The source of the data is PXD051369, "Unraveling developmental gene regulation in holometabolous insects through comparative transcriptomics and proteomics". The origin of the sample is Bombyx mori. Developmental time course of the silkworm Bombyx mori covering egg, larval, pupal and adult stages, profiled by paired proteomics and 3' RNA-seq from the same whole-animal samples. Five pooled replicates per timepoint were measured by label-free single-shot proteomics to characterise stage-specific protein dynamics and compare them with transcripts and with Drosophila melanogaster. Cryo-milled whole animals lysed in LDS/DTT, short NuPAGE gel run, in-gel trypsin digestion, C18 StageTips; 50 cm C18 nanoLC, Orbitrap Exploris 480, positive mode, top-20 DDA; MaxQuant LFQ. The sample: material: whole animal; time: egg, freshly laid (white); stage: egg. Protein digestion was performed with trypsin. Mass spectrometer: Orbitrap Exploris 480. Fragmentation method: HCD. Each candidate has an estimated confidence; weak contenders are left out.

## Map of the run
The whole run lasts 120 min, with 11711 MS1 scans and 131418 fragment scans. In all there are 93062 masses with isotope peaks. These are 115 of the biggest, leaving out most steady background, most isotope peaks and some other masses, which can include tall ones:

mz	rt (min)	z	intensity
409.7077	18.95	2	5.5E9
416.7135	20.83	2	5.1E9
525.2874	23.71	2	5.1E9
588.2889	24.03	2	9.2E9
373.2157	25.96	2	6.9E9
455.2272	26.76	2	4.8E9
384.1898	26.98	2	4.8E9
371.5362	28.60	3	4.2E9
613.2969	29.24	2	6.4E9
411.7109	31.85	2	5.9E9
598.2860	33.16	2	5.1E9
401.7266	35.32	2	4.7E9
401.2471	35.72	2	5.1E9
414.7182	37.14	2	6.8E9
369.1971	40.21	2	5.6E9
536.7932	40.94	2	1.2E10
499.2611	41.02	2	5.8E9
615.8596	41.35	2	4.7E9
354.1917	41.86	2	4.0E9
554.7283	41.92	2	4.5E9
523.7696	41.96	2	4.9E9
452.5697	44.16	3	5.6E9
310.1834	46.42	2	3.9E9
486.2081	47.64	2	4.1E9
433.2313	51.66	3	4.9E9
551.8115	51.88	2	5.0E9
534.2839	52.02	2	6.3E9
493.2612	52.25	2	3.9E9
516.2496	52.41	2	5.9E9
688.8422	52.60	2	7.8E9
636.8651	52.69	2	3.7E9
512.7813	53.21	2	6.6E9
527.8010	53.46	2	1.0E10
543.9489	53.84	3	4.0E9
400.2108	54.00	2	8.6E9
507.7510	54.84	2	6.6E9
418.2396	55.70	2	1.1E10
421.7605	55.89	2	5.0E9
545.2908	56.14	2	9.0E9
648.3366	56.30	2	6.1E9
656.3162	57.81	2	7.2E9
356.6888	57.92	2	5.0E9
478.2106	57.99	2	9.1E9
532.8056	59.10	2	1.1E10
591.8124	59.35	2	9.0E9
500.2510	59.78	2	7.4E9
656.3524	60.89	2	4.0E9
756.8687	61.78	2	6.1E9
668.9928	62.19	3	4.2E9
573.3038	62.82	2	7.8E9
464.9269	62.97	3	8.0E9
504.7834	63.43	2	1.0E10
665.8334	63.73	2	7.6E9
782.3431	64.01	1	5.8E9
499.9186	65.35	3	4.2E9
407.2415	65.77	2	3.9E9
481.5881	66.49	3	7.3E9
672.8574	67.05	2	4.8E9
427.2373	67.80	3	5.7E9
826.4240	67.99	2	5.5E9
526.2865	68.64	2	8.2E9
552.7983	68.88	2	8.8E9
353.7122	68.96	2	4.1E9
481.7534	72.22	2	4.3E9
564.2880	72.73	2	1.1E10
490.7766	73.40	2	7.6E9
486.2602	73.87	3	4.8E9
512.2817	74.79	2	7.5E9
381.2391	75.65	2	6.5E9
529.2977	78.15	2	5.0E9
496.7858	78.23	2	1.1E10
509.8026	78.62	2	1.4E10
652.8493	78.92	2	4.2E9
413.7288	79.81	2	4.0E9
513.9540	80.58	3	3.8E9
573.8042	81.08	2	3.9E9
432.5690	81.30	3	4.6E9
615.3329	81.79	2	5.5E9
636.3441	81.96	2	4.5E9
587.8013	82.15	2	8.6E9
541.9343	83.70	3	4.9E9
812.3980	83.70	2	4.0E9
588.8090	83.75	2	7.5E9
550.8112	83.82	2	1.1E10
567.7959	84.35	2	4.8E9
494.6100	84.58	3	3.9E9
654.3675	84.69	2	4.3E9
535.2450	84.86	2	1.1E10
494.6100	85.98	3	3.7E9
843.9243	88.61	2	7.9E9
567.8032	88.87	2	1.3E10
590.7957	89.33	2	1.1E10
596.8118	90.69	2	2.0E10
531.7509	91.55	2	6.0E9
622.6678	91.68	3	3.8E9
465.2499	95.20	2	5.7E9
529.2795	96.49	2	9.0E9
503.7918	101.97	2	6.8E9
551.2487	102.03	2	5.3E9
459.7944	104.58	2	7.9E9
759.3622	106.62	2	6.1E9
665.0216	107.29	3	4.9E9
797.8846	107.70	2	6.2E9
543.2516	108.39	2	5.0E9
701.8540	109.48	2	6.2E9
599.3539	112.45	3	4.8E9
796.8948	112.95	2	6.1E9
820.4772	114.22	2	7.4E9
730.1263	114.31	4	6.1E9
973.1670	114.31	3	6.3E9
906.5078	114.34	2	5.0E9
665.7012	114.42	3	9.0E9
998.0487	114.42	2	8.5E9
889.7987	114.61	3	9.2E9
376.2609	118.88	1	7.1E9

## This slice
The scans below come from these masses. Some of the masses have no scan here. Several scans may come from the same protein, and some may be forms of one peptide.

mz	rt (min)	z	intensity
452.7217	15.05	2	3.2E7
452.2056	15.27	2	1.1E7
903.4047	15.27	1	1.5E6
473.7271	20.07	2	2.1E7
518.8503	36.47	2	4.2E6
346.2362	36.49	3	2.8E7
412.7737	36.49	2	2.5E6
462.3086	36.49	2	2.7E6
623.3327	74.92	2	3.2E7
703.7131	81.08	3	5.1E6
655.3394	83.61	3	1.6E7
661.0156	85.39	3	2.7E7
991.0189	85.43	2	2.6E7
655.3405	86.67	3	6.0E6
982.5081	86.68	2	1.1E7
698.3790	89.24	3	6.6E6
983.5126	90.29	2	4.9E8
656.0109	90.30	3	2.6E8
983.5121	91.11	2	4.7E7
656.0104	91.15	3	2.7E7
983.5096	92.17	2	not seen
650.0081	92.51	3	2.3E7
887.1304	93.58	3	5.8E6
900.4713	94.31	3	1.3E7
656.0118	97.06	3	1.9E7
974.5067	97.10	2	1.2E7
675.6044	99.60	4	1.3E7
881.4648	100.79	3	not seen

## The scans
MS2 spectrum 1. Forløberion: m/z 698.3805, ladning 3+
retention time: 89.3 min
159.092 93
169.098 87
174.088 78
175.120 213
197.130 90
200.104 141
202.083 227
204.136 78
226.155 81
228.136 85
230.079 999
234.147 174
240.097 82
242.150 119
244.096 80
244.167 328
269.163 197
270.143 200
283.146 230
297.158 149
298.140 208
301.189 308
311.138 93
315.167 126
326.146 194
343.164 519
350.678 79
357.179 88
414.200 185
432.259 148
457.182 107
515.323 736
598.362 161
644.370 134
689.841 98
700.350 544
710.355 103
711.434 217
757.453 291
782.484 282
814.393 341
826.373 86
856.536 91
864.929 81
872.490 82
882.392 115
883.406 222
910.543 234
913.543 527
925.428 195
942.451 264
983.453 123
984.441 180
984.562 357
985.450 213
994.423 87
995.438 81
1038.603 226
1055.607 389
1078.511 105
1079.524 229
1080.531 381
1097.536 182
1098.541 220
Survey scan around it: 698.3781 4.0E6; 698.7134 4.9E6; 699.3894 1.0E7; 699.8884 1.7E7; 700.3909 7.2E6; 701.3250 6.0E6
Likeliest peptide: KILQDIAQQLQNPNNMPK, probability 99%
From: Vitellogenin (VG, Q27309)
Peaks accounted for: 244.167 -> y2 | 700.350 -> y6 | 350.678 -> y6(2+) | 814.393 -> y7 | 942.451 -> y8 | 598.362 -> b5 | 782.484 -> b7 | 910.543 -> b8 | 1038.603 -> b9 | 226.155 -> y2-18 | 925.428 -> y8-17 | 326.146 -> internal NPN | 357.179 -> internal LQD

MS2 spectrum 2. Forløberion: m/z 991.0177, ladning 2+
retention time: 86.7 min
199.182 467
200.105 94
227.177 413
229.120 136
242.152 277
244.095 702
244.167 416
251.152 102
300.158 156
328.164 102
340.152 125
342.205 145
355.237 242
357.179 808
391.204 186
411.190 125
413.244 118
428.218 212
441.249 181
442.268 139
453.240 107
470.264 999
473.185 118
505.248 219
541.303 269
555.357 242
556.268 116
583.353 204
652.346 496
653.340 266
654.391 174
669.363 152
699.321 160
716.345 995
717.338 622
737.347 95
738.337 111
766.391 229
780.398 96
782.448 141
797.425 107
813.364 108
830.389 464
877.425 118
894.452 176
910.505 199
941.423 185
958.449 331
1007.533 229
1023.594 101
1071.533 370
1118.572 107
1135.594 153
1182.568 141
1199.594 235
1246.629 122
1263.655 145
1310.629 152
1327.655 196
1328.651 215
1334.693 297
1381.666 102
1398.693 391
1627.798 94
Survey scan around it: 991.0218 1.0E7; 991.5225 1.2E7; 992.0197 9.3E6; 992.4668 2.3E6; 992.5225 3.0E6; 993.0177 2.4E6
Likeliest peptide: ILQDIAQQLQNPNNM[Oxidation]PK, probability 99%
From: Vitellogenin (VG, Q27309)
Peaks accounted for: 244.167 -> y2 | 391.204 -> y3 | 505.248 -> y4 | 716.345 -> y6 | 830.389 -> y7 | 958.449 -> y8 | 1071.533 -> y9 | 1199.594 -> y10 | 1327.655 -> y11 | 1398.693 -> y12 | 227.177 -> b2 | 355.237 -> b3 | 470.264 -> b4 | 583.353 -> b5 | 654.391 -> b6 | 782.448 -> b7 | 910.505 -> b8 | 1023.594 -> b9 | 441.249 -> y4-64 | 652.346 -> y6-64 | 699.321 -> y6-17 | 766.391 -> y7-64 | 813.364 -> y7-17 | 894.452 -> y8-64 | 941.423 -> y8-17 | 1007.533 -> y9-64 | 1135.594 -> y10-64 | 1182.568 -> y10-17 | 1263.655 -> y11-64 | 1310.629 -> y11-17 | 1334.693 -> y12-64 | 1381.666 -> y12-17 | 453.240 -> b4-17 | 199.182 -> a2 | 442.268 -> a4 | 555.357 -> a5 | 200.105 -> internal AQ | 229.120 -> internal DI | 242.152 -> internal LQ | 244.095 -> internal QD | 300.158 -> internal DIA | 328.164 -> internal AQQ | 357.179 -> internal LQD | 428.218 -> internal QDIA | 473.185 -> internal PNNM[Oxidation] | 1328.651 -> y11 M+1

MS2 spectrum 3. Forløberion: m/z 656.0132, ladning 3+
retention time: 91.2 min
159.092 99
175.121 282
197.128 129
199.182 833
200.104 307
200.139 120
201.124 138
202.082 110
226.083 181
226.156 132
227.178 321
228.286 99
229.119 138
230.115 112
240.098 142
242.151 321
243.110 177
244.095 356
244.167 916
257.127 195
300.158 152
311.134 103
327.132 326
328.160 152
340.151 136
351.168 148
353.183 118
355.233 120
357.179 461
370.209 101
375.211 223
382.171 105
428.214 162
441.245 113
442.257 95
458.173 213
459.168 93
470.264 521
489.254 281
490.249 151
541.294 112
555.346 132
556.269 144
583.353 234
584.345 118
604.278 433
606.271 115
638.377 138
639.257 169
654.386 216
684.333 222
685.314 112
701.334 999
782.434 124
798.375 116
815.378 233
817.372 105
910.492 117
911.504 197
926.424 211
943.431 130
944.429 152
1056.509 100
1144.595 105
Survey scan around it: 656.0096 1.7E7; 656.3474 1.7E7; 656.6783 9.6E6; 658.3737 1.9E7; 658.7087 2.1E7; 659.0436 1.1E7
Against scan 2, this peptide measures about 15.00 Da lighter. Shared peaks include scan 2's b2, b3, b4, b5, b6, b7, b8 and y2. Shifted by that mass: that scan's y6 to 701.334, y7 to 815.378, y8 to 943.431, y9 to 1056.509.
Likeliest peptide: ILQDIAQQLQNPN[Deamidated]NMPK, probability 90%; ILQDIAQQLQNPNN[Deamidated]MPK, probability 10%
From: Vitellogenin (VG, Q27309)
Peaks accounted for (top candidate): 244.167 -> y2 | 375.211 -> y3 | 489.254 -> y4 | 604.278 -> y5 | 701.334 -> y6 | 351.168 -> y6(2+) | 815.378 -> y7 | 943.431 -> y8 | 1056.509 -> y9 | 227.178 -> b2 | 355.233 -> b3 | 470.264 -> b4 | 583.353 -> b5 | 654.386 -> b6 | 782.434 -> b7 | 910.492 -> b8 | 226.156 -> y2-18 | 926.424 -> y8-17 | 199.182 -> a2 | 200.104 -> internal AQ | 201.124 -> internal DI-28 | 229.119 -> internal DI | 242.151 -> internal LQ | 243.110 -> internal QN | 244.095 -> internal QD | 257.127 -> internal QQ | 300.158 -> internal DIA | 327.132 -> internal NPN[Deamidated] | 357.179 -> internal LQD | 370.209 -> internal QQL | 428.214 -> internal QDIA | 441.245 -> internal IAQQ | 458.173 -> internal PN[Deamidated]NM | 944.429 -> y8 M+1

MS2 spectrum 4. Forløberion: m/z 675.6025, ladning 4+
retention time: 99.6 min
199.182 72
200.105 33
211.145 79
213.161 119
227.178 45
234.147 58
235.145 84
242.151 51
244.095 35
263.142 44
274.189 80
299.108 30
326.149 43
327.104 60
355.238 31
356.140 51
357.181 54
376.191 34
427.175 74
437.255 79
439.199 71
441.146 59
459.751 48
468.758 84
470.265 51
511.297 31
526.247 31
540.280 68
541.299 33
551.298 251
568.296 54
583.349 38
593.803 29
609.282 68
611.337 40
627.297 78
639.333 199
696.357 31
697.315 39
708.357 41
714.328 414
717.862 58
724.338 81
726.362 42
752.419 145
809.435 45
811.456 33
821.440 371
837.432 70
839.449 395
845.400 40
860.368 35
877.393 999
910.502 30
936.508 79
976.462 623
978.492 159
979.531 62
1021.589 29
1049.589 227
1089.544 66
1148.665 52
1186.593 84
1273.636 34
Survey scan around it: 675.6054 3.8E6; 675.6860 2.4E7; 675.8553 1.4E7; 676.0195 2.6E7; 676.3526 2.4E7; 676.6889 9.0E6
Likeliest peptide: ILQDIAQQLQNPNNMPK[Carbamidomethyl]SDFLSK, probability 25%; ILQDIAQQLQNPNNM[Carbamidomethyl]PKSDFLSK, probability 10%; something else, probability 65%
From: Vitellogenin (VG, Q27309), if the peptide is right
Peaks accounted for (top candidate): 234.147 -> y2 | 696.357 -> y6 | 717.862 -> y12(2+) | 227.178 -> b2 | 355.238 -> b3 | 470.265 -> b4 | 583.349 -> b5 | 910.502 -> b8 | 199.182 -> a2

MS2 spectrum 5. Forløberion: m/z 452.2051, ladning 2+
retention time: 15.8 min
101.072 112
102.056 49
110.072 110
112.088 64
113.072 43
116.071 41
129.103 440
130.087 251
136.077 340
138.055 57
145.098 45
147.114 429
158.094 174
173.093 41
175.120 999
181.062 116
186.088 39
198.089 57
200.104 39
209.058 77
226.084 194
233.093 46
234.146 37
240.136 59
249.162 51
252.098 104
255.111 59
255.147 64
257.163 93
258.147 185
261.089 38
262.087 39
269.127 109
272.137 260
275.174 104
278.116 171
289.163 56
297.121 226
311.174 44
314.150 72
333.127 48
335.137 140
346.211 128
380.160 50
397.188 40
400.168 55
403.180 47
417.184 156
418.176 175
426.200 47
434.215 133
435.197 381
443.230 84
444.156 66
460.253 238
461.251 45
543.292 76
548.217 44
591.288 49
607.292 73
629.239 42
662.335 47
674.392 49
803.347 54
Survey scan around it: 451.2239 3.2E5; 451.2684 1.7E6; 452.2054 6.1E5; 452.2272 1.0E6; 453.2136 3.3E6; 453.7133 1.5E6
Likeliest peptide: [Gln->pyro-Glu]-QNAM[Oxidation]NAQK, probability 99%
From: Vitellogenin (VG, Q27309)
Peaks accounted for: 147.114 -> y1 | 275.174 -> y2 | 346.211 -> y3 | 460.253 -> y4 | 607.292 -> y5 | 226.084 -> b2 | 297.121 -> b3 | 444.156 -> b4 | 629.239 -> b6 | 129.103 -> y1-18 | 130.087 -> y1-17 | 257.163 -> y2-18 | 258.147 -> y2-17 | 443.230 -> y4-17 | 543.292 -> y5-64 | 209.058 -> b2-17 | 380.160 -> b4-64 | 198.089 -> a2 | 269.127 -> a3 | 314.150 -> internal NAQ | 333.127 -> internal NAM[Oxidation] | 101.072 -> imm. Q

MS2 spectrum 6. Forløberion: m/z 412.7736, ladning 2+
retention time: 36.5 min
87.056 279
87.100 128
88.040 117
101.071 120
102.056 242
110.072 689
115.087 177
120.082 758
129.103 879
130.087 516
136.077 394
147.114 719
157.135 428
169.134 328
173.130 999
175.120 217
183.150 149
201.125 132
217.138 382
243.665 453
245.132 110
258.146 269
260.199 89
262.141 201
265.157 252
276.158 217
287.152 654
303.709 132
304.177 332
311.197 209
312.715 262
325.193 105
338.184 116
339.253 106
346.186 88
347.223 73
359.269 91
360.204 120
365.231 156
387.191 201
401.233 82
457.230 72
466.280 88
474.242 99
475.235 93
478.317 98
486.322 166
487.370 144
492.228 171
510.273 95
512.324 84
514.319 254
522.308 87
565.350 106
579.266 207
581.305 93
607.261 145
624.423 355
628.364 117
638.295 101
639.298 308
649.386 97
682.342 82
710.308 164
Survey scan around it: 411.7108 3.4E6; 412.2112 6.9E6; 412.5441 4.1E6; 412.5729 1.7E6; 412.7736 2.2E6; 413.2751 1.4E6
Likeliest peptide: TVHKVLK, probability 95%
From: Vitellogenin (VG, Q27309)
Peaks accounted for: 147.114 -> y1 | 260.199 -> y2 | 359.269 -> y3 | 624.423 -> y5 | 312.715 -> y5(2+) | 201.125 -> b2 | 338.184 -> b3 | 466.280 -> b4 | 565.350 -> b5 | 129.103 -> y1-18 | 130.087 -> y1-17 | 173.130 -> a2 | 365.231 -> internal VHK | 478.317 -> internal HKVL | 110.072 -> imm. H

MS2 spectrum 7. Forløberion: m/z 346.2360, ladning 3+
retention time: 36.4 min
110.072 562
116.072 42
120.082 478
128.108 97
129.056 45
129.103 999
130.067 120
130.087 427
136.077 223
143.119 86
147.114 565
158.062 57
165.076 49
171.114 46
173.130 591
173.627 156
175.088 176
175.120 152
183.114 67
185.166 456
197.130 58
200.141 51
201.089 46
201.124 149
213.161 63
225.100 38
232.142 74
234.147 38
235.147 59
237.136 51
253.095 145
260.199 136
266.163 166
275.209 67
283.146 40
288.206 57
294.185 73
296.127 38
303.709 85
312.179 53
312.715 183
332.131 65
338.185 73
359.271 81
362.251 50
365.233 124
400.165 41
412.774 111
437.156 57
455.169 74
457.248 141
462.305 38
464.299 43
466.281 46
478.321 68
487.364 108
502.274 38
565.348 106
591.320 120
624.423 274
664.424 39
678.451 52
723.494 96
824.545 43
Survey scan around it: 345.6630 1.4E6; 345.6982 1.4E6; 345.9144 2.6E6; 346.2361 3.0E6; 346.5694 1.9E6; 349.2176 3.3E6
Against scan 6, this peptide measures about 212.15 Da heavier. The two peak together, so the shorter may have broken off the longer in the ion source. The peaks in common include that scan's y1, y2, y3, y5 and y5(2+).
Likeliest peptide: LVTVHKVLK, probability 99%
From: Vitellogenin (VG, Q27309)
Peaks accounted for: 147.114 -> y1 | 260.199 -> y2 | 359.271 -> y3 | 487.364 -> y4 | 624.423 -> y5 | 312.715 -> y5(2+) | 723.494 -> y6 | 362.251 -> y6(2+) | 824.545 -> y7 | 412.774 -> y7(2+) | 462.305 -> y8(2+) | 213.161 -> b2 | 129.103 -> y1-18 | 130.087 -> y1-17 | 185.166 -> a2 | 338.185 -> internal TVH | 365.233 -> internal VHK | 464.299 -> internal VHKV | 466.281 -> internal TVHK | 110.072 -> imm. H

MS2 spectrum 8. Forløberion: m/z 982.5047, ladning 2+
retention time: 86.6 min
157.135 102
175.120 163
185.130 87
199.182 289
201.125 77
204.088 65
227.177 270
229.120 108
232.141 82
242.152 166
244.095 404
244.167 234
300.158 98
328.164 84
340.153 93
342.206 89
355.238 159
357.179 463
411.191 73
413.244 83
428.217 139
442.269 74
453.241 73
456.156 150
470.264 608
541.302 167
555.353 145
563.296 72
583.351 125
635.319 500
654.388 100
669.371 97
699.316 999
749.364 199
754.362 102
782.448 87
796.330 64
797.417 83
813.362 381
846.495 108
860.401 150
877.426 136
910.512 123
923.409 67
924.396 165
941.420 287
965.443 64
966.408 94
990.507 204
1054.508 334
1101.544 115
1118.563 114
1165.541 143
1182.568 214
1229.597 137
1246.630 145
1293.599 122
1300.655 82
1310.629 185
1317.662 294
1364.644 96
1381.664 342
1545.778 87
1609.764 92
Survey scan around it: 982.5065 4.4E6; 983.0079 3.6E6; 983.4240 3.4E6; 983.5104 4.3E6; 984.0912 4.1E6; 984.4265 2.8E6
Likeliest peptide: ILQDIAQQLQNPNN[Ammonia-loss]M[Oxidation]PK, probability 35%; ILQDIAQQLQNPN[Ammonia-loss]NM[Oxidation]PK, probability 35%; something else, probability 30%
From: Vitellogenin (VG, Q27309), if the peptide is right
Peaks accounted for (top candidate): 244.167 -> y2 | 699.316 -> y6 | 813.362 -> y7 | 941.420 -> y8 | 1054.508 -> y9 | 1182.568 -> y10 | 1310.629 -> y11 | 1381.664 -> y12 | 1609.764 -> y14 | 227.177 -> b2 | 355.238 -> b3 | 470.264 -> b4 | 583.351 -> b5 | 654.388 -> b6 | 782.448 -> b7 | 910.512 -> b8 | 635.319 -> y6-64 | 749.364 -> y7-64 | 796.330 -> y7-17 | 877.426 -> y8-64 | 924.396 -> y8-17 | 990.507 -> y9-64 | 1118.563 -> y10-64 | 1165.541 -> y10-17 | 1246.630 -> y11-64 | 1293.599 -> y11-17 | 1317.662 -> y12-64 | 1364.644 -> y12-17 | 1545.778 -> y14-64 | 453.241 -> b4-17 | 199.182 -> a2 | 442.269 -> a4 | 555.353 -> a5 | 157.135 -> internal IA-28 | 185.130 -> internal IA | 201.125 -> internal DI-28 | 229.120 -> internal DI | 242.152 -> internal LQ | 244.095 -> internal QD | 300.158 -> internal DIA | 328.164 -> internal AQQ | 357.179 -> internal LQD | 428.217 -> internal QDIA | 456.156 -> internal PNN[Ammonia-loss]M[Oxidation]

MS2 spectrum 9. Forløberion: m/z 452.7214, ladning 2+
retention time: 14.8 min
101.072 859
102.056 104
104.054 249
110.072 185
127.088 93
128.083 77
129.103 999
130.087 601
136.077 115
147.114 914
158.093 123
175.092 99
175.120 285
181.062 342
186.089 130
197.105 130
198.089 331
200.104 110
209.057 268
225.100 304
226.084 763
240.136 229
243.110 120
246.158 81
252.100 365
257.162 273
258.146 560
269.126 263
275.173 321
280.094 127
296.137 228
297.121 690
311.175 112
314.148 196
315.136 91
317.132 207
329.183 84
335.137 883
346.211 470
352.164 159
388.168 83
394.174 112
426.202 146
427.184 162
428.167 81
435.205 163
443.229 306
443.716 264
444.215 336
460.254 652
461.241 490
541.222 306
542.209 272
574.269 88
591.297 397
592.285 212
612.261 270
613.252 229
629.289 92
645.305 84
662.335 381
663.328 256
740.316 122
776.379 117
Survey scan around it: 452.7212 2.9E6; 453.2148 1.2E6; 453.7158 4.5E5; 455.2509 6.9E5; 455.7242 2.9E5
Relative to scan 5, this peptide measures about 1.03 Da heavier. Recurring here: scan 5's y1, y2, y3 and y4.
Likeliest peptide: QNAMNAQK, probability 99%
From: Vitellogenin (VG, Q27309)
Peaks accounted for: 147.114 -> y1 | 275.173 -> y2 | 346.211 -> y3 | 460.254 -> y4 | 591.297 -> y5 | 662.335 -> y6 | 776.379 -> y7 | 243.110 -> b2 | 314.148 -> b3 | 129.103 -> y1-18 | 130.087 -> y1-17 | 257.162 -> y2-18 | 258.146 -> y2-17 | 329.183 -> y3-17 | 443.229 -> y4-17 | 574.269 -> y5-17 | 645.305 -> y6-17 | 225.100 -> b2-18 | 226.084 -> b2-17 | 296.137 -> b3-18 | 297.121 -> b3-17 | 427.184 -> b4-18 | 428.167 -> b4-17 | 541.222 -> b5-18 | 542.209 -> b5-17 | 612.261 -> b6-18 | 740.316 -> b7-18 | 101.072 -> a1 | 443.716 -> precursor-18(2+) | 158.093 -> internal NA-28 | 186.089 -> internal NA | 200.104 -> internal AQ | 317.132 -> internal NAM | 388.168 -> internal AMNA | 104.054 -> imm. M

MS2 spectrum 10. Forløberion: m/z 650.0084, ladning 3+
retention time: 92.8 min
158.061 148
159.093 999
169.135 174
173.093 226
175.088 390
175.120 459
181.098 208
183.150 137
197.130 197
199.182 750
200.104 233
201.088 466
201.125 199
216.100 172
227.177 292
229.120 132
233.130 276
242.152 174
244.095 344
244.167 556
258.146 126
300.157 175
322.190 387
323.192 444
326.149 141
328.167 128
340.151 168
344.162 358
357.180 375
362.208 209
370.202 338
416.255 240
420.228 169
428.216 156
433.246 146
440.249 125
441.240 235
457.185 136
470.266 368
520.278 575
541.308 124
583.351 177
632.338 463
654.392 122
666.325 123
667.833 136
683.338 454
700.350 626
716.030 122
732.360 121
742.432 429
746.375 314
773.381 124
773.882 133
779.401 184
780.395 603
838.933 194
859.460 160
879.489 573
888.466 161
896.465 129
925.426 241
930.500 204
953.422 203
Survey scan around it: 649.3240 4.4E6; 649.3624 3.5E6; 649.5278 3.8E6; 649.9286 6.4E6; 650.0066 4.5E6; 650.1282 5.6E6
Likeliest peptide: ILQDIAQQLQN[Ammonia-loss]PNNMPK, probability 15%; ILQDIAQQLQ[Ammonia-loss]NPNNMPK, probability 10%; ILQDIAQ[Ammonia-loss]QLQNPNNMPK, probability 5%; ILQDIAQQ[Ammonia-loss]LQNPNNMPK, probability 5%; something else, probability 65%
From: Vitellogenin (VG, Q27309), if the peptide is right
Peaks accounted for (top candidate): 244.167 -> y2 | 700.350 -> y6 | 925.426 -> y8 | 683.338 -> y12(2+) | 227.177 -> b2 | 470.266 -> b4 | 583.351 -> b5 | 654.392 -> b6 | 199.182 -> a2 | 300.157 -> internal DIA | 326.149 -> internal PNN | 357.180 -> internal LQD | 428.216 -> internal QDIA

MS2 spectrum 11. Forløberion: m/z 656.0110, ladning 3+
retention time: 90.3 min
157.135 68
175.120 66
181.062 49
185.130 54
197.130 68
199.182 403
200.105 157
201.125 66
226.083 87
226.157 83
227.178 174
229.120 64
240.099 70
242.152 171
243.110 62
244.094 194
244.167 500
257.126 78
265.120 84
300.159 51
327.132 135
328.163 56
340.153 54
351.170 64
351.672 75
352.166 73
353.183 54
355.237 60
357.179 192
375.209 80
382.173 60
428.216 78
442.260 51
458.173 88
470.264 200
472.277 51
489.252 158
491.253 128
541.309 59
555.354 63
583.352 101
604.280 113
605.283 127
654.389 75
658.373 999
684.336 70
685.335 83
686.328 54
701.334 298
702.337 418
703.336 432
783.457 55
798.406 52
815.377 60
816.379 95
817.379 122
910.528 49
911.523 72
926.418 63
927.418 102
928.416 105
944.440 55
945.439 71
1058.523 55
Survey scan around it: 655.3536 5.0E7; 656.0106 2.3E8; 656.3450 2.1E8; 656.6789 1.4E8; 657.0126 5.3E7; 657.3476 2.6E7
Same precursor as scan 3. The peaks in common include that scan's b6, y2, y3, y4, y5, y6, y6(2+) and y7.
Likeliest peptide: ILQDIAQQLQNPN[Deamidated]NMPK, probability 95%
From: Vitellogenin (VG, Q27309)
Peaks accounted for: 244.167 -> y2 | 375.209 -> y3 | 489.252 -> y4 | 604.280 -> y5 | 701.334 -> y6 | 351.170 -> y6(2+) | 815.377 -> y7 | 227.178 -> b2 | 355.237 -> b3 | 470.264 -> b4 | 583.352 -> b5 | 654.389 -> b6 | 226.157 -> y2-18 | 926.418 -> y8-17 | 199.182 -> a2 | 555.354 -> a5 | 300.159 -> internal DIA | 327.132 -> internal NPN[Deamidated] | 328.163 -> internal AQQ | 357.179 -> internal LQD | 428.216 -> internal QDIA | 458.173 -> internal PN[Deamidated]NM

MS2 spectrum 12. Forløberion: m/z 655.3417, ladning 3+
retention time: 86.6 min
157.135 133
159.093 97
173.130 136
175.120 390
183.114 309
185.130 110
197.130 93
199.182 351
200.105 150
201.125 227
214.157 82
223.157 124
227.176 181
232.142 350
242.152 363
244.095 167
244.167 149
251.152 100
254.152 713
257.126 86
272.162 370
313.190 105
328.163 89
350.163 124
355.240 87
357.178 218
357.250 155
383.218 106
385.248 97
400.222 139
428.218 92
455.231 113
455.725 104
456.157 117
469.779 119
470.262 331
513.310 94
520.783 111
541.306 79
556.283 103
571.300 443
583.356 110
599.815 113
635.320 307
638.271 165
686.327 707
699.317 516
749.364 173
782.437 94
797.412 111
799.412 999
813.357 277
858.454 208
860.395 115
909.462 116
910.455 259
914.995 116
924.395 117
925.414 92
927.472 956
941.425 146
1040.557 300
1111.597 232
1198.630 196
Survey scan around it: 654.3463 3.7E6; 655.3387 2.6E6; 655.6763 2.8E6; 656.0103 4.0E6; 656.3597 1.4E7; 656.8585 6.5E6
Likeliest peptide: ILQDIAQQLQNPN[Ammonia-loss]NM[Oxidation]PK, probability 35%; ILQDIAQQLQNPNN[Ammonia-loss]M[Oxidation]PK, probability 35%; something else, probability 30%
From: Vitellogenin (VG, Q27309), if the peptide is right
Peaks accounted for (top candidate): 244.167 -> y2 | 699.317 -> y6 | 350.163 -> y6(2+) | 813.357 -> y7 | 941.425 -> y8 | 227.176 -> b2 | 355.240 -> b3 | 470.262 -> b4 | 583.356 -> b5 | 782.437 -> b7 | 635.320 -> y6-64 | 749.364 -> y7-64 | 924.395 -> y8-17 | 199.182 -> a2

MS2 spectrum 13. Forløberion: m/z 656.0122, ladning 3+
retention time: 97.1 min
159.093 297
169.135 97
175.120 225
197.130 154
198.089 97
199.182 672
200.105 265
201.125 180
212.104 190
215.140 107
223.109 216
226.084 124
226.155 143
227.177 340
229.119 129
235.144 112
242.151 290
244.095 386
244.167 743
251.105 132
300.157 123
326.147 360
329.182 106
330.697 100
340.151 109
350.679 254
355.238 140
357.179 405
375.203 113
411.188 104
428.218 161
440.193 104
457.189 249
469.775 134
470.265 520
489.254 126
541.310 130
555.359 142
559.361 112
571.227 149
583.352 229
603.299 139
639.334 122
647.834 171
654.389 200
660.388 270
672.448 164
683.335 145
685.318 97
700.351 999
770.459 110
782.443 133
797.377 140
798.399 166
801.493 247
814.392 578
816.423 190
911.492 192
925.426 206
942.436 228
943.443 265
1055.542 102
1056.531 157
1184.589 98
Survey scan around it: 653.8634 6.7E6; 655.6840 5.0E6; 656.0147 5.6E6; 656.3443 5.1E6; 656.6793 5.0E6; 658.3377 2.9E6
The same precursor as scan 3, but 6 min later. A modification may sit on another residue here, which would move the fragments between the two sites. The peaks in common include that scan's b3, b4, b5, b6, b7, y2, y3 and y4.
Likeliest peptide: ILQDIAQQ[Deamidated]LQNPNNMPK, probability 65%; ILQDIAQQLQ[Deamidated]NPNNMPK, probability 30%
From: Vitellogenin (VG, Q27309)
Peaks accounted for (top candidate): 244.167 -> y2 | 375.203 -> y3 | 489.254 -> y4 | 603.299 -> y5 | 700.351 -> y6 | 350.679 -> y6(2+) | 814.392 -> y7 | 1055.542 -> y9 | 1184.589 -> y10 | 227.177 -> b2 | 355.238 -> b3 | 470.265 -> b4 | 583.352 -> b5 | 654.389 -> b6 | 782.443 -> b7 | 911.492 -> b8 | 226.155 -> y2-18 | 683.335 -> y6-17 | 797.377 -> y7-17 | 925.426 -> y8-17 | 199.182 -> a2 | 200.105 -> internal AQ | 201.125 -> internal DI-28 | 212.104 -> internal NP | 229.119 -> internal DI | 242.151 -> internal LQ | 244.095 -> internal QD | 300.157 -> internal DIA | 326.147 -> internal NPN | 357.179 -> internal LQD | 428.218 -> internal QDIA | 440.193 -> internal NPNN | 457.189 -> internal PNNM

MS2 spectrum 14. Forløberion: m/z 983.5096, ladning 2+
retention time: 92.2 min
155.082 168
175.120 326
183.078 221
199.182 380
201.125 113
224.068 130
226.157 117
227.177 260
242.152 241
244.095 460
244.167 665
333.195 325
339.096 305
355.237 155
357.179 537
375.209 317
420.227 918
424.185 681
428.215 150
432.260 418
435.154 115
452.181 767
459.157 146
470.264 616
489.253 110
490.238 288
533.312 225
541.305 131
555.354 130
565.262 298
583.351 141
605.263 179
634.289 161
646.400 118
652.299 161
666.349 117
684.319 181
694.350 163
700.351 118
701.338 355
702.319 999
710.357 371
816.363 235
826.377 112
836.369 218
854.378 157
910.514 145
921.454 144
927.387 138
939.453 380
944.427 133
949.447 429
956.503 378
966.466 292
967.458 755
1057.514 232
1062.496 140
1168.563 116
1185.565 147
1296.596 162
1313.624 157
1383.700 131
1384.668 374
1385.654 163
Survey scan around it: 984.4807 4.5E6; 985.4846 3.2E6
The same neutral mass as scan 11, at another charge, but 2 min later. A modification may sit on another residue here, which would move the fragments between the two sites. Recurring here: that scan's b2, b3, b4, b5, y2, y3 and y6.
Likeliest peptide: ILQDIAQQLQNPNN[Deamidated]MPK, probability 65%; ILQDIAQQLQNPN[Deamidated]NMPK, probability 25%
From: Vitellogenin (VG, Q27309)
Peaks accounted for (top candidate): 244.167 -> y2 | 375.209 -> y3 | 490.238 -> y4 | 701.338 -> y6 | 227.177 -> b2 | 355.237 -> b3 | 470.264 -> b4 | 583.351 -> b5 | 910.514 -> b8 | 226.157 -> y2-18 | 199.182 -> a2 | 555.354 -> a5

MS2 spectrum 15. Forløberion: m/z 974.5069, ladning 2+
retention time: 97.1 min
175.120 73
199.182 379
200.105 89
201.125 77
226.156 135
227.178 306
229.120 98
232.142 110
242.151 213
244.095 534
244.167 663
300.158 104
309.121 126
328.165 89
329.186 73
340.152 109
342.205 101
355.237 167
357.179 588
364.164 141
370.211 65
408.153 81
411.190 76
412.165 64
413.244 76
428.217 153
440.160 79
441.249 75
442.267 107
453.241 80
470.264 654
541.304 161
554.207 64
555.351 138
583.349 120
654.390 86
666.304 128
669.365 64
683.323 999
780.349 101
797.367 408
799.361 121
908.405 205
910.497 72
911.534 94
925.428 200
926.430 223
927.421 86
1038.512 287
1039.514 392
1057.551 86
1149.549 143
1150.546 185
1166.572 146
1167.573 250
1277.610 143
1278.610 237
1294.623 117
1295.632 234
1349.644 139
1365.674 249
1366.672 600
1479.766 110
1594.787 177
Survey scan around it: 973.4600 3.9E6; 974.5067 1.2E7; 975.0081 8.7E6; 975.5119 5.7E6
Likeliest peptide: ILQDIAQQLQNPN[Ammonia-loss]NMPK, probability 35%; ILQDIAQQLQNPNN[Ammonia-loss]MPK, probability 35%; something else, probability 30%
From: Vitellogenin (VG, Q27309), if the peptide is right
Peaks accounted for (top candidate): 244.167 -> y2 | 683.323 -> y6 | 797.367 -> y7 | 925.428 -> y8 | 1038.512 -> y9 | 1166.572 -> y10 | 1294.623 -> y11 | 1365.674 -> y12 | 227.178 -> b2 | 355.237 -> b3 | 470.264 -> b4 | 583.349 -> b5 | 654.390 -> b6 | 226.156 -> y2-18 | 908.405 -> y8-17 | 1149.549 -> y10-17 | 1277.610 -> y11-17 | 453.241 -> b4-17 | 199.182 -> a2 | 442.267 -> a4 | 555.351 -> a5 | 200.105 -> internal AQ | 201.125 -> internal DI-28 | 229.120 -> internal DI | 242.151 -> internal LQ | 244.095 -> internal QD | 300.158 -> internal DIA | 309.121 -> internal NPN[Ammonia-loss] | 328.165 -> internal AQQ | 357.179 -> internal LQD | 370.211 -> internal QQL | 428.217 -> internal QDIA | 440.160 -> internal PN[Ammonia-loss]NM | 441.249 -> internal IAQQ | 926.430 -> y8 M+1 | 1150.546 -> y10-17 M+1

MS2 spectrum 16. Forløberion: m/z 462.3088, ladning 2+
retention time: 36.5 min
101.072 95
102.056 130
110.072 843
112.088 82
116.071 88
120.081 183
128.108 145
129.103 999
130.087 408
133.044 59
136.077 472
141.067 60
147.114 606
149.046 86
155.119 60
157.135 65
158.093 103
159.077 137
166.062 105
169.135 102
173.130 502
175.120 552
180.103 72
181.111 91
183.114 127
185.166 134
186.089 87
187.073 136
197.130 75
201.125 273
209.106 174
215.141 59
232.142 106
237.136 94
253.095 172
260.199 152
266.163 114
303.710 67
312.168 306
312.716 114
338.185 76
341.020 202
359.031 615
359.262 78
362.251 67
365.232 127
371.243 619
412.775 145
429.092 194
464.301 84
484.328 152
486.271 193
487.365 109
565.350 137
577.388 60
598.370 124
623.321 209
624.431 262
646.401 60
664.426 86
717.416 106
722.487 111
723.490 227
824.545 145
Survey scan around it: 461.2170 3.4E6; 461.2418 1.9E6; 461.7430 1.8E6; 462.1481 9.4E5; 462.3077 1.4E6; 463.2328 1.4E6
Against scan 6, the neutral mass is about 99.07 Da heavier. The two peak together, so the shorter may have broken off the longer in the ion source. Shared peaks include that scan's y1, y2, y5 and y5(2+). Moved by the same mass: that scan's b4 to 565.350 (b5 here), b5 to 664.426 (b6 here).
Likeliest peptide: VTVHKVLK, probability 99%
From: Vitellogenin (VG, Q27309)
Peaks accounted for: 147.114 -> y1 | 260.199 -> y2 | 487.365 -> y4 | 624.431 -> y5 | 312.716 -> y5(2+) | 723.490 -> y6 | 362.251 -> y6(2+) | 824.545 -> y7 | 412.775 -> y7(2+) | 201.125 -> b2 | 565.350 -> b5 | 664.426 -> b6 | 129.103 -> y1-18 | 130.087 -> y1-17 | 183.114 -> b2-18 | 646.401 -> b6-18 | 173.130 -> a2 | 338.185 -> internal TVH | 365.232 -> internal VHK | 464.301 -> internal VHKV | 110.072 -> imm. H

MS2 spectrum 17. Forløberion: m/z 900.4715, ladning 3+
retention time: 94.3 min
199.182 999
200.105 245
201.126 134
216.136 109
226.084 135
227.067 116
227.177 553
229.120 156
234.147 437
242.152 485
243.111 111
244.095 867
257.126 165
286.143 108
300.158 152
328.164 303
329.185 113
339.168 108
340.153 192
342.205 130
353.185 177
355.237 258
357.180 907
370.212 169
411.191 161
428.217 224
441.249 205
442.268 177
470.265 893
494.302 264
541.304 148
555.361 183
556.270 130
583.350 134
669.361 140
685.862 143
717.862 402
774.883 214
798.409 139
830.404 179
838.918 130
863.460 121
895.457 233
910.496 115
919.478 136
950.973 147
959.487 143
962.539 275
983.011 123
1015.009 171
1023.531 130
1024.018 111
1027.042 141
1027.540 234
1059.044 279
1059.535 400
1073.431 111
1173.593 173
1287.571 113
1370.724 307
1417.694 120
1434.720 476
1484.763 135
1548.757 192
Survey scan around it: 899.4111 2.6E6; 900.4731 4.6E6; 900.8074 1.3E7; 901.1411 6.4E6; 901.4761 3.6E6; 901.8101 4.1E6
Relative to scan 2, the neutral mass is about 718.37 Da heavier. The peaks in common include that scan's b2, b3, b4 and b5. Shifted by that mass: that scan's y6 to 1434.720 (y12 here), y7 to 1548.757 (y13 here).
Likeliest peptide: ILQDIAQQLQNPNNMPK[Carbamidomethyl]SDFLSK, probability 55%; ILQDIAQQLQNPNNM[Carbamidomethyl]PKSDFLSK, probability 10%; ILQDIAQQLQNPNNMPKSD[Carbamidomethyl]FLSK, probability 5%; something else, probability 30%
From: Vitellogenin (VG, Q27309), if the peptide is right
Peaks accounted for (top candidate): 234.147 -> y2 | 494.302 -> y4 | 1434.720 -> y12 | 717.862 -> y12(2+) | 1548.757 -> y13 | 774.883 -> y13(2+) | 838.918 -> y14(2+) | 895.457 -> y15(2+) | 959.487 -> y16(2+) | 1059.044 -> y18(2+) | 227.177 -> b2 | 355.237 -> b3 | 470.265 -> b4 | 583.350 -> b5 | 216.136 -> y2-18 | 1417.694 -> y12-17 | 830.404 -> y14-17(2+) | 950.973 -> y16-17(2+) | 1015.009 -> y17-17(2+) | 199.182 -> a2 | 442.268 -> a4 | 200.105 -> internal AQ | 201.126 -> internal LS | 229.120 -> internal DI | 242.152 -> internal LQ | 243.111 -> internal QN | 244.095 -> internal QD | 257.126 -> internal QQ | 300.158 -> internal DIA | 328.164 -> internal AQQ | 357.180 -> internal LQD | 370.212 -> internal QQL | 428.217 -> internal QDIA | 441.249 -> internal IAQQ

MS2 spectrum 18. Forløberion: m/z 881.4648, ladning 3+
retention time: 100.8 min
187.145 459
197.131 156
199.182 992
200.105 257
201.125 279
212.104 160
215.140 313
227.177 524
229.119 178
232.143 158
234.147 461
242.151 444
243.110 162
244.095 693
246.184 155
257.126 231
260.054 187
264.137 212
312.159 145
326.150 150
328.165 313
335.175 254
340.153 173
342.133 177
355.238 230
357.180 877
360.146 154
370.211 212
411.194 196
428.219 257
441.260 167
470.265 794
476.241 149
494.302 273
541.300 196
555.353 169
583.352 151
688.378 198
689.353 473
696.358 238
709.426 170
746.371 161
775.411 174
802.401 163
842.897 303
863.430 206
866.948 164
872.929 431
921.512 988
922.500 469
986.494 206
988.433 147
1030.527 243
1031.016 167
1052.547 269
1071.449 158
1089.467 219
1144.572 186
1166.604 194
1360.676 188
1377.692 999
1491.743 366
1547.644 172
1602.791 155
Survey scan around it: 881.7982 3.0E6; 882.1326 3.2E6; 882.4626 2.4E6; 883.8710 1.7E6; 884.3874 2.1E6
Relative to scan 2, the neutral mass is about 661.35 Da heavier. Shared peaks include scan 2's b2, b3, b4 and b5. Shifted by that mass: scan 2's y3 to 1052.547 (y9 here), y4 to 1166.604 (y10 here), y6 to 1377.692 (y12 here), y7 to 1491.743 (y13 here).
Likeliest peptide: ILQDIAQQLQNPNNMPKSDFLSK, probability 99%
From: Vitellogenin (VG, Q27309)
Peaks accounted for: 234.147 -> y2 | 494.302 -> y4 | 696.358 -> y6 | 921.512 -> y8 | 1052.547 -> y9 | 1166.604 -> y10 | 1377.692 -> y12 | 689.353 -> y12(2+) | 1491.743 -> y13 | 746.371 -> y13(2+) | 866.948 -> y15(2+) | 1030.527 -> y18(2+) | 1144.572 -> y20(2+) | 227.177 -> b2 | 355.238 -> b3 | 470.265 -> b4 | 583.352 -> b5 | 1360.676 -> y12-17 | 1602.791 -> y14-17 | 986.494 -> y17-17(2+) | 199.182 -> a2 | 555.353 -> a5 | 200.105 -> internal AQ | 201.125 -> internal LS | 212.104 -> internal NP | 229.119 -> internal DI | 242.151 -> internal LQ | 243.110 -> internal QN | 244.095 -> internal QD | 257.126 -> internal QQ | 326.150 -> internal NPN | 328.165 -> internal AQQ | 357.180 -> internal LQD | 370.211 -> internal QQL | 428.219 -> internal QDIA | 688.378 -> internal PKSDFL

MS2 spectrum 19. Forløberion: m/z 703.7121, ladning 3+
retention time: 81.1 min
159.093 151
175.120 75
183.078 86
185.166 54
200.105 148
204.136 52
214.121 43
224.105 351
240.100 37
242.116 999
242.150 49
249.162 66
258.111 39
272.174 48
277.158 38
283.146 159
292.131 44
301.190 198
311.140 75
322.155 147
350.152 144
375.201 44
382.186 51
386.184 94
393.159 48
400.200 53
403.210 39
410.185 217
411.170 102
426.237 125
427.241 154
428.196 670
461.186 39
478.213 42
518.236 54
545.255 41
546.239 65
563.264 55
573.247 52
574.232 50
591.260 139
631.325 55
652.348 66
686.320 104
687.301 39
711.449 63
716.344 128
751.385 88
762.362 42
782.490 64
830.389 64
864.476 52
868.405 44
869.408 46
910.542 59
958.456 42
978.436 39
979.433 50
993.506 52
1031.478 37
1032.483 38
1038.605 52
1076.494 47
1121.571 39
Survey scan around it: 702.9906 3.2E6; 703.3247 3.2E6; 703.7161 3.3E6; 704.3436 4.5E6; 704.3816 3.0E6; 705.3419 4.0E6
Against scan 1, this peptide measures about 15.99 Da heavier. Recurring here: that scan's b7, b8 and b9. Moved by the same mass: that scan's y6 to 716.344, y7 to 830.389, y8 to 958.456.
Likeliest peptide: KILQDIAQQLQNPNNM[Oxidation]PK, probability 65%; KILQDIAQQLQNPNNMP[Oxidation]K, probability 10%; something else, probability 25%
From: Vitellogenin (VG, Q27309), if the peptide is right
Peaks accounted for (top candidate): 716.344 -> y6 | 830.389 -> y7 | 958.456 -> y8 | 711.449 -> b6 | 782.490 -> b7 | 910.542 -> b8 | 1038.605 -> b9 | 652.348 -> y6-64 | 869.408 -> y15-17(2+)

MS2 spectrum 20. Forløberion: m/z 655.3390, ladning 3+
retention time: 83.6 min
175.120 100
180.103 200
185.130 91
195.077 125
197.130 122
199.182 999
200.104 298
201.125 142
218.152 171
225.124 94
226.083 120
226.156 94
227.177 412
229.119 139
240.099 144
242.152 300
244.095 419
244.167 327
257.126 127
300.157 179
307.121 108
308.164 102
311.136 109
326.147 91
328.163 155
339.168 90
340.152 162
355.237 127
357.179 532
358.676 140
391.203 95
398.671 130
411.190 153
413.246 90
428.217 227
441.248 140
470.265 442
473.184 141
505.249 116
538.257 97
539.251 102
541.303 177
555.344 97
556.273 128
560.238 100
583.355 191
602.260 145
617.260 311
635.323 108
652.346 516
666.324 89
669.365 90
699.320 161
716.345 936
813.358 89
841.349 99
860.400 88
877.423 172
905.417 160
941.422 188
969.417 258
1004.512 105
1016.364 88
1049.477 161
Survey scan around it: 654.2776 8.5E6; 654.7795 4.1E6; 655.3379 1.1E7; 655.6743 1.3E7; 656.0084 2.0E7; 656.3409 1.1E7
Likeliest peptide: ILQDIAQQLQN[Ammonia-loss]PNNM[Oxidation]PK, probability 45%; ILQDIAQQLQ[Ammonia-loss]NPNNM[Oxidation]PK, probability 15%; ILQDIAQ[Ammonia-loss]QLQNPNNM[Oxidation]PK, probability 5%; ILQDIAQQ[Ammonia-loss]LQNPNNM[Oxidation]PK, probability 5%; something else, probability 30%
From: Vitellogenin (VG, Q27309), if the peptide is right
Peaks accounted for (top candidate): 244.167 -> y2 | 391.203 -> y3 | 505.249 -> y4 | 716.345 -> y6 | 358.676 -> y6(2+) | 813.358 -> y7 | 941.422 -> y8 | 227.177 -> b2 | 355.237 -> b3 | 470.265 -> b4 | 583.355 -> b5 | 226.156 -> y2-18 | 441.248 -> y4-64 | 602.260 -> y5-17 | 652.346 -> y6-64 | 699.320 -> y6-17 | 398.671 -> y7-17(2+) | 877.423 -> y8-64 | 199.182 -> a2 | 300.157 -> internal DIA | 326.147 -> internal PNN | 328.163 -> internal AQQ | 339.168 -> internal LQN[Ammonia-loss] | 357.179 -> internal LQD | 428.217 -> internal QDIA | 473.184 -> internal PNNM[Oxidation]

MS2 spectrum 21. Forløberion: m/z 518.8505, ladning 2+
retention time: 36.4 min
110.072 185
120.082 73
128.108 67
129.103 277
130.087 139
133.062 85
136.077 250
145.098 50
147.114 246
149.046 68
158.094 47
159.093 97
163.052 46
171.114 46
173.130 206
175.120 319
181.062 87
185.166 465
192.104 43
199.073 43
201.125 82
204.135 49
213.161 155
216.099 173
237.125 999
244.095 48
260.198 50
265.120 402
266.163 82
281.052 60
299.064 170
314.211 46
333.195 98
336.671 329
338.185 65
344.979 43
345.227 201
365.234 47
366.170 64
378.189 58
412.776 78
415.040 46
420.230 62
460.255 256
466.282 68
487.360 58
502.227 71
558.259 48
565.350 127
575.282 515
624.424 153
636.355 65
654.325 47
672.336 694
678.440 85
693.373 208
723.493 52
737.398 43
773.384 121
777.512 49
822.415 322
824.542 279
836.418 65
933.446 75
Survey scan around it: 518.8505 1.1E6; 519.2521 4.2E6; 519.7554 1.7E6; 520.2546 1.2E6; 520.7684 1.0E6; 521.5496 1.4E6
Same neutral mass as scan 7, at another charge and at about the same time. Recurring here: that scan's b2, y1, y2, y4, y5, y6, y7 and y7(2+).
Likeliest peptide: LVTVHKVLK, probability 99%
From: Vitellogenin (VG, Q27309)
Peaks accounted for: 147.114 -> y1 | 260.198 -> y2 | 487.360 -> y4 | 624.424 -> y5 | 723.493 -> y6 | 824.542 -> y7 | 412.776 -> y7(2+) | 213.161 -> b2 | 314.211 -> b3 | 678.440 -> b6 | 777.512 -> b7 | 129.103 -> y1-18 | 130.087 -> y1-17 | 185.166 -> a2 | 338.185 -> internal TVH | 365.234 -> internal VHK | 466.282 -> internal TVHK | 110.072 -> imm. H

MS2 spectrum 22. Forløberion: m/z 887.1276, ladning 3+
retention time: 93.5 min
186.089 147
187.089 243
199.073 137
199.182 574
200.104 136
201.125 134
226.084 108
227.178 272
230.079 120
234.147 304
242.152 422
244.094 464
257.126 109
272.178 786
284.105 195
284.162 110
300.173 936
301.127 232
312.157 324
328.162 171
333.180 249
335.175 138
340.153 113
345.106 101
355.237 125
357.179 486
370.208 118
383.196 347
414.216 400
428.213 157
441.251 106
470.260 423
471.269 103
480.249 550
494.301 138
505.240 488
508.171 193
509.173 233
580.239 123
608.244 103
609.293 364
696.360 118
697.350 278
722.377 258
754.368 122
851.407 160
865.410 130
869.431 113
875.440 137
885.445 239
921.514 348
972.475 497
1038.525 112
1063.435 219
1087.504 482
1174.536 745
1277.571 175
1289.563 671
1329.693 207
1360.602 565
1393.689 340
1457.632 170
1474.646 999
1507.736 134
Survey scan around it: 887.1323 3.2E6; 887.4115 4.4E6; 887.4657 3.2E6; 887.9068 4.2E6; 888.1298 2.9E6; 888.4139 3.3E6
Likeliest peptide: ILQDIAQQLQNPNNM[Oxidation]PKSDFLSK with an M+1 precursor, probability 80%; something else, probability 20%
From: Vitellogenin (VG, Q27309), if the peptide is right
Peaks accounted for: 234.147 -> y2 | 494.301 -> y4 | 696.360 -> y6 | 921.514 -> y8 | 1393.689 -> y12 | 697.350 -> y12(2+) | 1507.736 -> y13 | 754.368 -> y13(2+) | 1038.525 -> y18(2+) | 227.178 -> b2 | 355.237 -> b3 | 470.260 -> b4 | 199.182 -> a2 | 1329.693 -> precursor(2+)

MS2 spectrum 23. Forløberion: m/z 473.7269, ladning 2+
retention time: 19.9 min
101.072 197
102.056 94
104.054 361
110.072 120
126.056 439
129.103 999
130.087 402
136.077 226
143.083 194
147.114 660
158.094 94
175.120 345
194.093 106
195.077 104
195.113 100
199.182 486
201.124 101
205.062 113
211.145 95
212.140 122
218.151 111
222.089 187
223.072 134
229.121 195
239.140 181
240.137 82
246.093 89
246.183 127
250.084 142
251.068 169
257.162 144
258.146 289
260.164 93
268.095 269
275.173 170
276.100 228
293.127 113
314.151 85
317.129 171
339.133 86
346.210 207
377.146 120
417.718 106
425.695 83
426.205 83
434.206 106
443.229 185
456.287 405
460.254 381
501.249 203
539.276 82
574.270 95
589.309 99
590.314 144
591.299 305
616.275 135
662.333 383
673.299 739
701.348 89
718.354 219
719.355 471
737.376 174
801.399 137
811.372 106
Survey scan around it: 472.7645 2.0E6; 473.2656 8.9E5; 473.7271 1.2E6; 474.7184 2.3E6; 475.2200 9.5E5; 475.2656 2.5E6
Against scan 9, this peptide measures about 42.01 Da heavier. Recurring here: that scan's y1, y2, y3, y4, y5 and y6.
Likeliest peptide: [Acetyl]-QNAMNAQK, probability 80%; something else, probability 20%
From: Vitellogenin (VG, Q27309), if the peptide is right
Peaks accounted for: 147.114 -> y1 | 275.173 -> y2 | 346.210 -> y3 | 460.254 -> y4 | 591.299 -> y5 | 662.333 -> y6 | 129.103 -> y1-18 | 130.087 -> y1-17 | 257.162 -> y2-18 | 258.146 -> y2-17 | 443.229 -> y4-17 | 574.270 -> y5-17 | 268.095 -> b2-17 | 339.133 -> b3-17 | 143.083 -> a1 | 314.151 -> internal NAQ | 317.129 -> internal NAM | 101.072 -> imm. Q | 104.054 -> imm. M

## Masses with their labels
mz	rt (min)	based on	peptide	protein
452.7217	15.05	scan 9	QNAMNAQK	VG
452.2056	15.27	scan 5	[Gln->pyro-Glu]-QNAM[Oxidation]NAQK	VG
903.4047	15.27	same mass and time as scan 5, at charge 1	[Gln->pyro-Glu]-QNAM[Oxidation]NAQK	VG
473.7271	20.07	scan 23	[Acetyl]-QNAMNAQK (uncertain)	VG, if the peptide is right
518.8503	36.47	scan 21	LVTVHKVLK	VG
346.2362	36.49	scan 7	LVTVHKVLK	VG
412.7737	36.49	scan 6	TVHKVLK	VG
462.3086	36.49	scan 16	VTVHKVLK	VG
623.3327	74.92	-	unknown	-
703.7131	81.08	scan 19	KILQDIAQQLQNPNNM[Oxidation]PK (uncertain)	VG, if the peptide is right
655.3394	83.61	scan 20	ILQDIAQQLQN[Ammonia-loss]PNNM[Oxidation]PK (only a guess)	VG, if the peptide is right
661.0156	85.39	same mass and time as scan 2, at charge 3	ILQDIAQQLQNPNNM[Oxidation]PK	VG
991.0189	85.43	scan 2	ILQDIAQQLQNPNNM[Oxidation]PK	VG
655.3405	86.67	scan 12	ILQDIAQQLQNPN[Ammonia-loss]NM[Oxidation]PK (only a guess)	VG, if the peptide is right
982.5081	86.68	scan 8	ILQDIAQQLQNPNN[Ammonia-loss]M[Oxidation]PK (only a guess)	VG, if the peptide is right
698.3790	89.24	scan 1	KILQDIAQQLQNPNNMPK	VG
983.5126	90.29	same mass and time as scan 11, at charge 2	ILQDIAQQLQNPN[Deamidated]NMPK	VG
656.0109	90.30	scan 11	ILQDIAQQLQNPN[Deamidated]NMPK	VG
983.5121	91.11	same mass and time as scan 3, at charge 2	ILQDIAQQLQNPN[Deamidated]NMPK (site uncertain)	VG
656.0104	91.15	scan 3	ILQDIAQQLQNPN[Deamidated]NMPK (site uncertain)	VG
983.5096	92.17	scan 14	ILQDIAQQLQNPNN[Deamidated]MPK (site uncertain)	VG
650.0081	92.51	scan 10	ILQDIAQQLQN[Ammonia-loss]PNNMPK (only a guess)	VG, if the peptide is right
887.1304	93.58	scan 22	ILQDIAQQLQNPNNM[Oxidation]PKSDFLSK with an M+1 precursor (uncertain)	VG, if the peptide is right
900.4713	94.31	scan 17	ILQDIAQQLQNPNNMPK[Carbamidomethyl]SDFLSK (uncertain)	VG, if the peptide is right
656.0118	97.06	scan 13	ILQDIAQQ[Deamidated]LQNPNNMPK (site uncertain)	VG
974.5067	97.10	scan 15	ILQDIAQQLQNPN[Ammonia-loss]NMPK (only a guess)	VG, if the peptide is right
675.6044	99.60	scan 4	ILQDIAQQLQNPNNMPK[Carbamidomethyl]SDFLSK (only a guess)	VG, if the peptide is right
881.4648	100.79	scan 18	ILQDIAQQLQNPNNMPKSDFLSK	VG

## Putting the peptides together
- Scans 1, 2, 3, 5, 6, 7, 9, 11, 13, 14, 16, 18 and 21: 7 peptides of Vitellogenin (VG, Q27309). These scans cover residues 373-381 and 430-460 of its 1782 residues. Scans 4, 8, 10, 12, 15, 17, 19, 20, 22 and 23 may belong here too.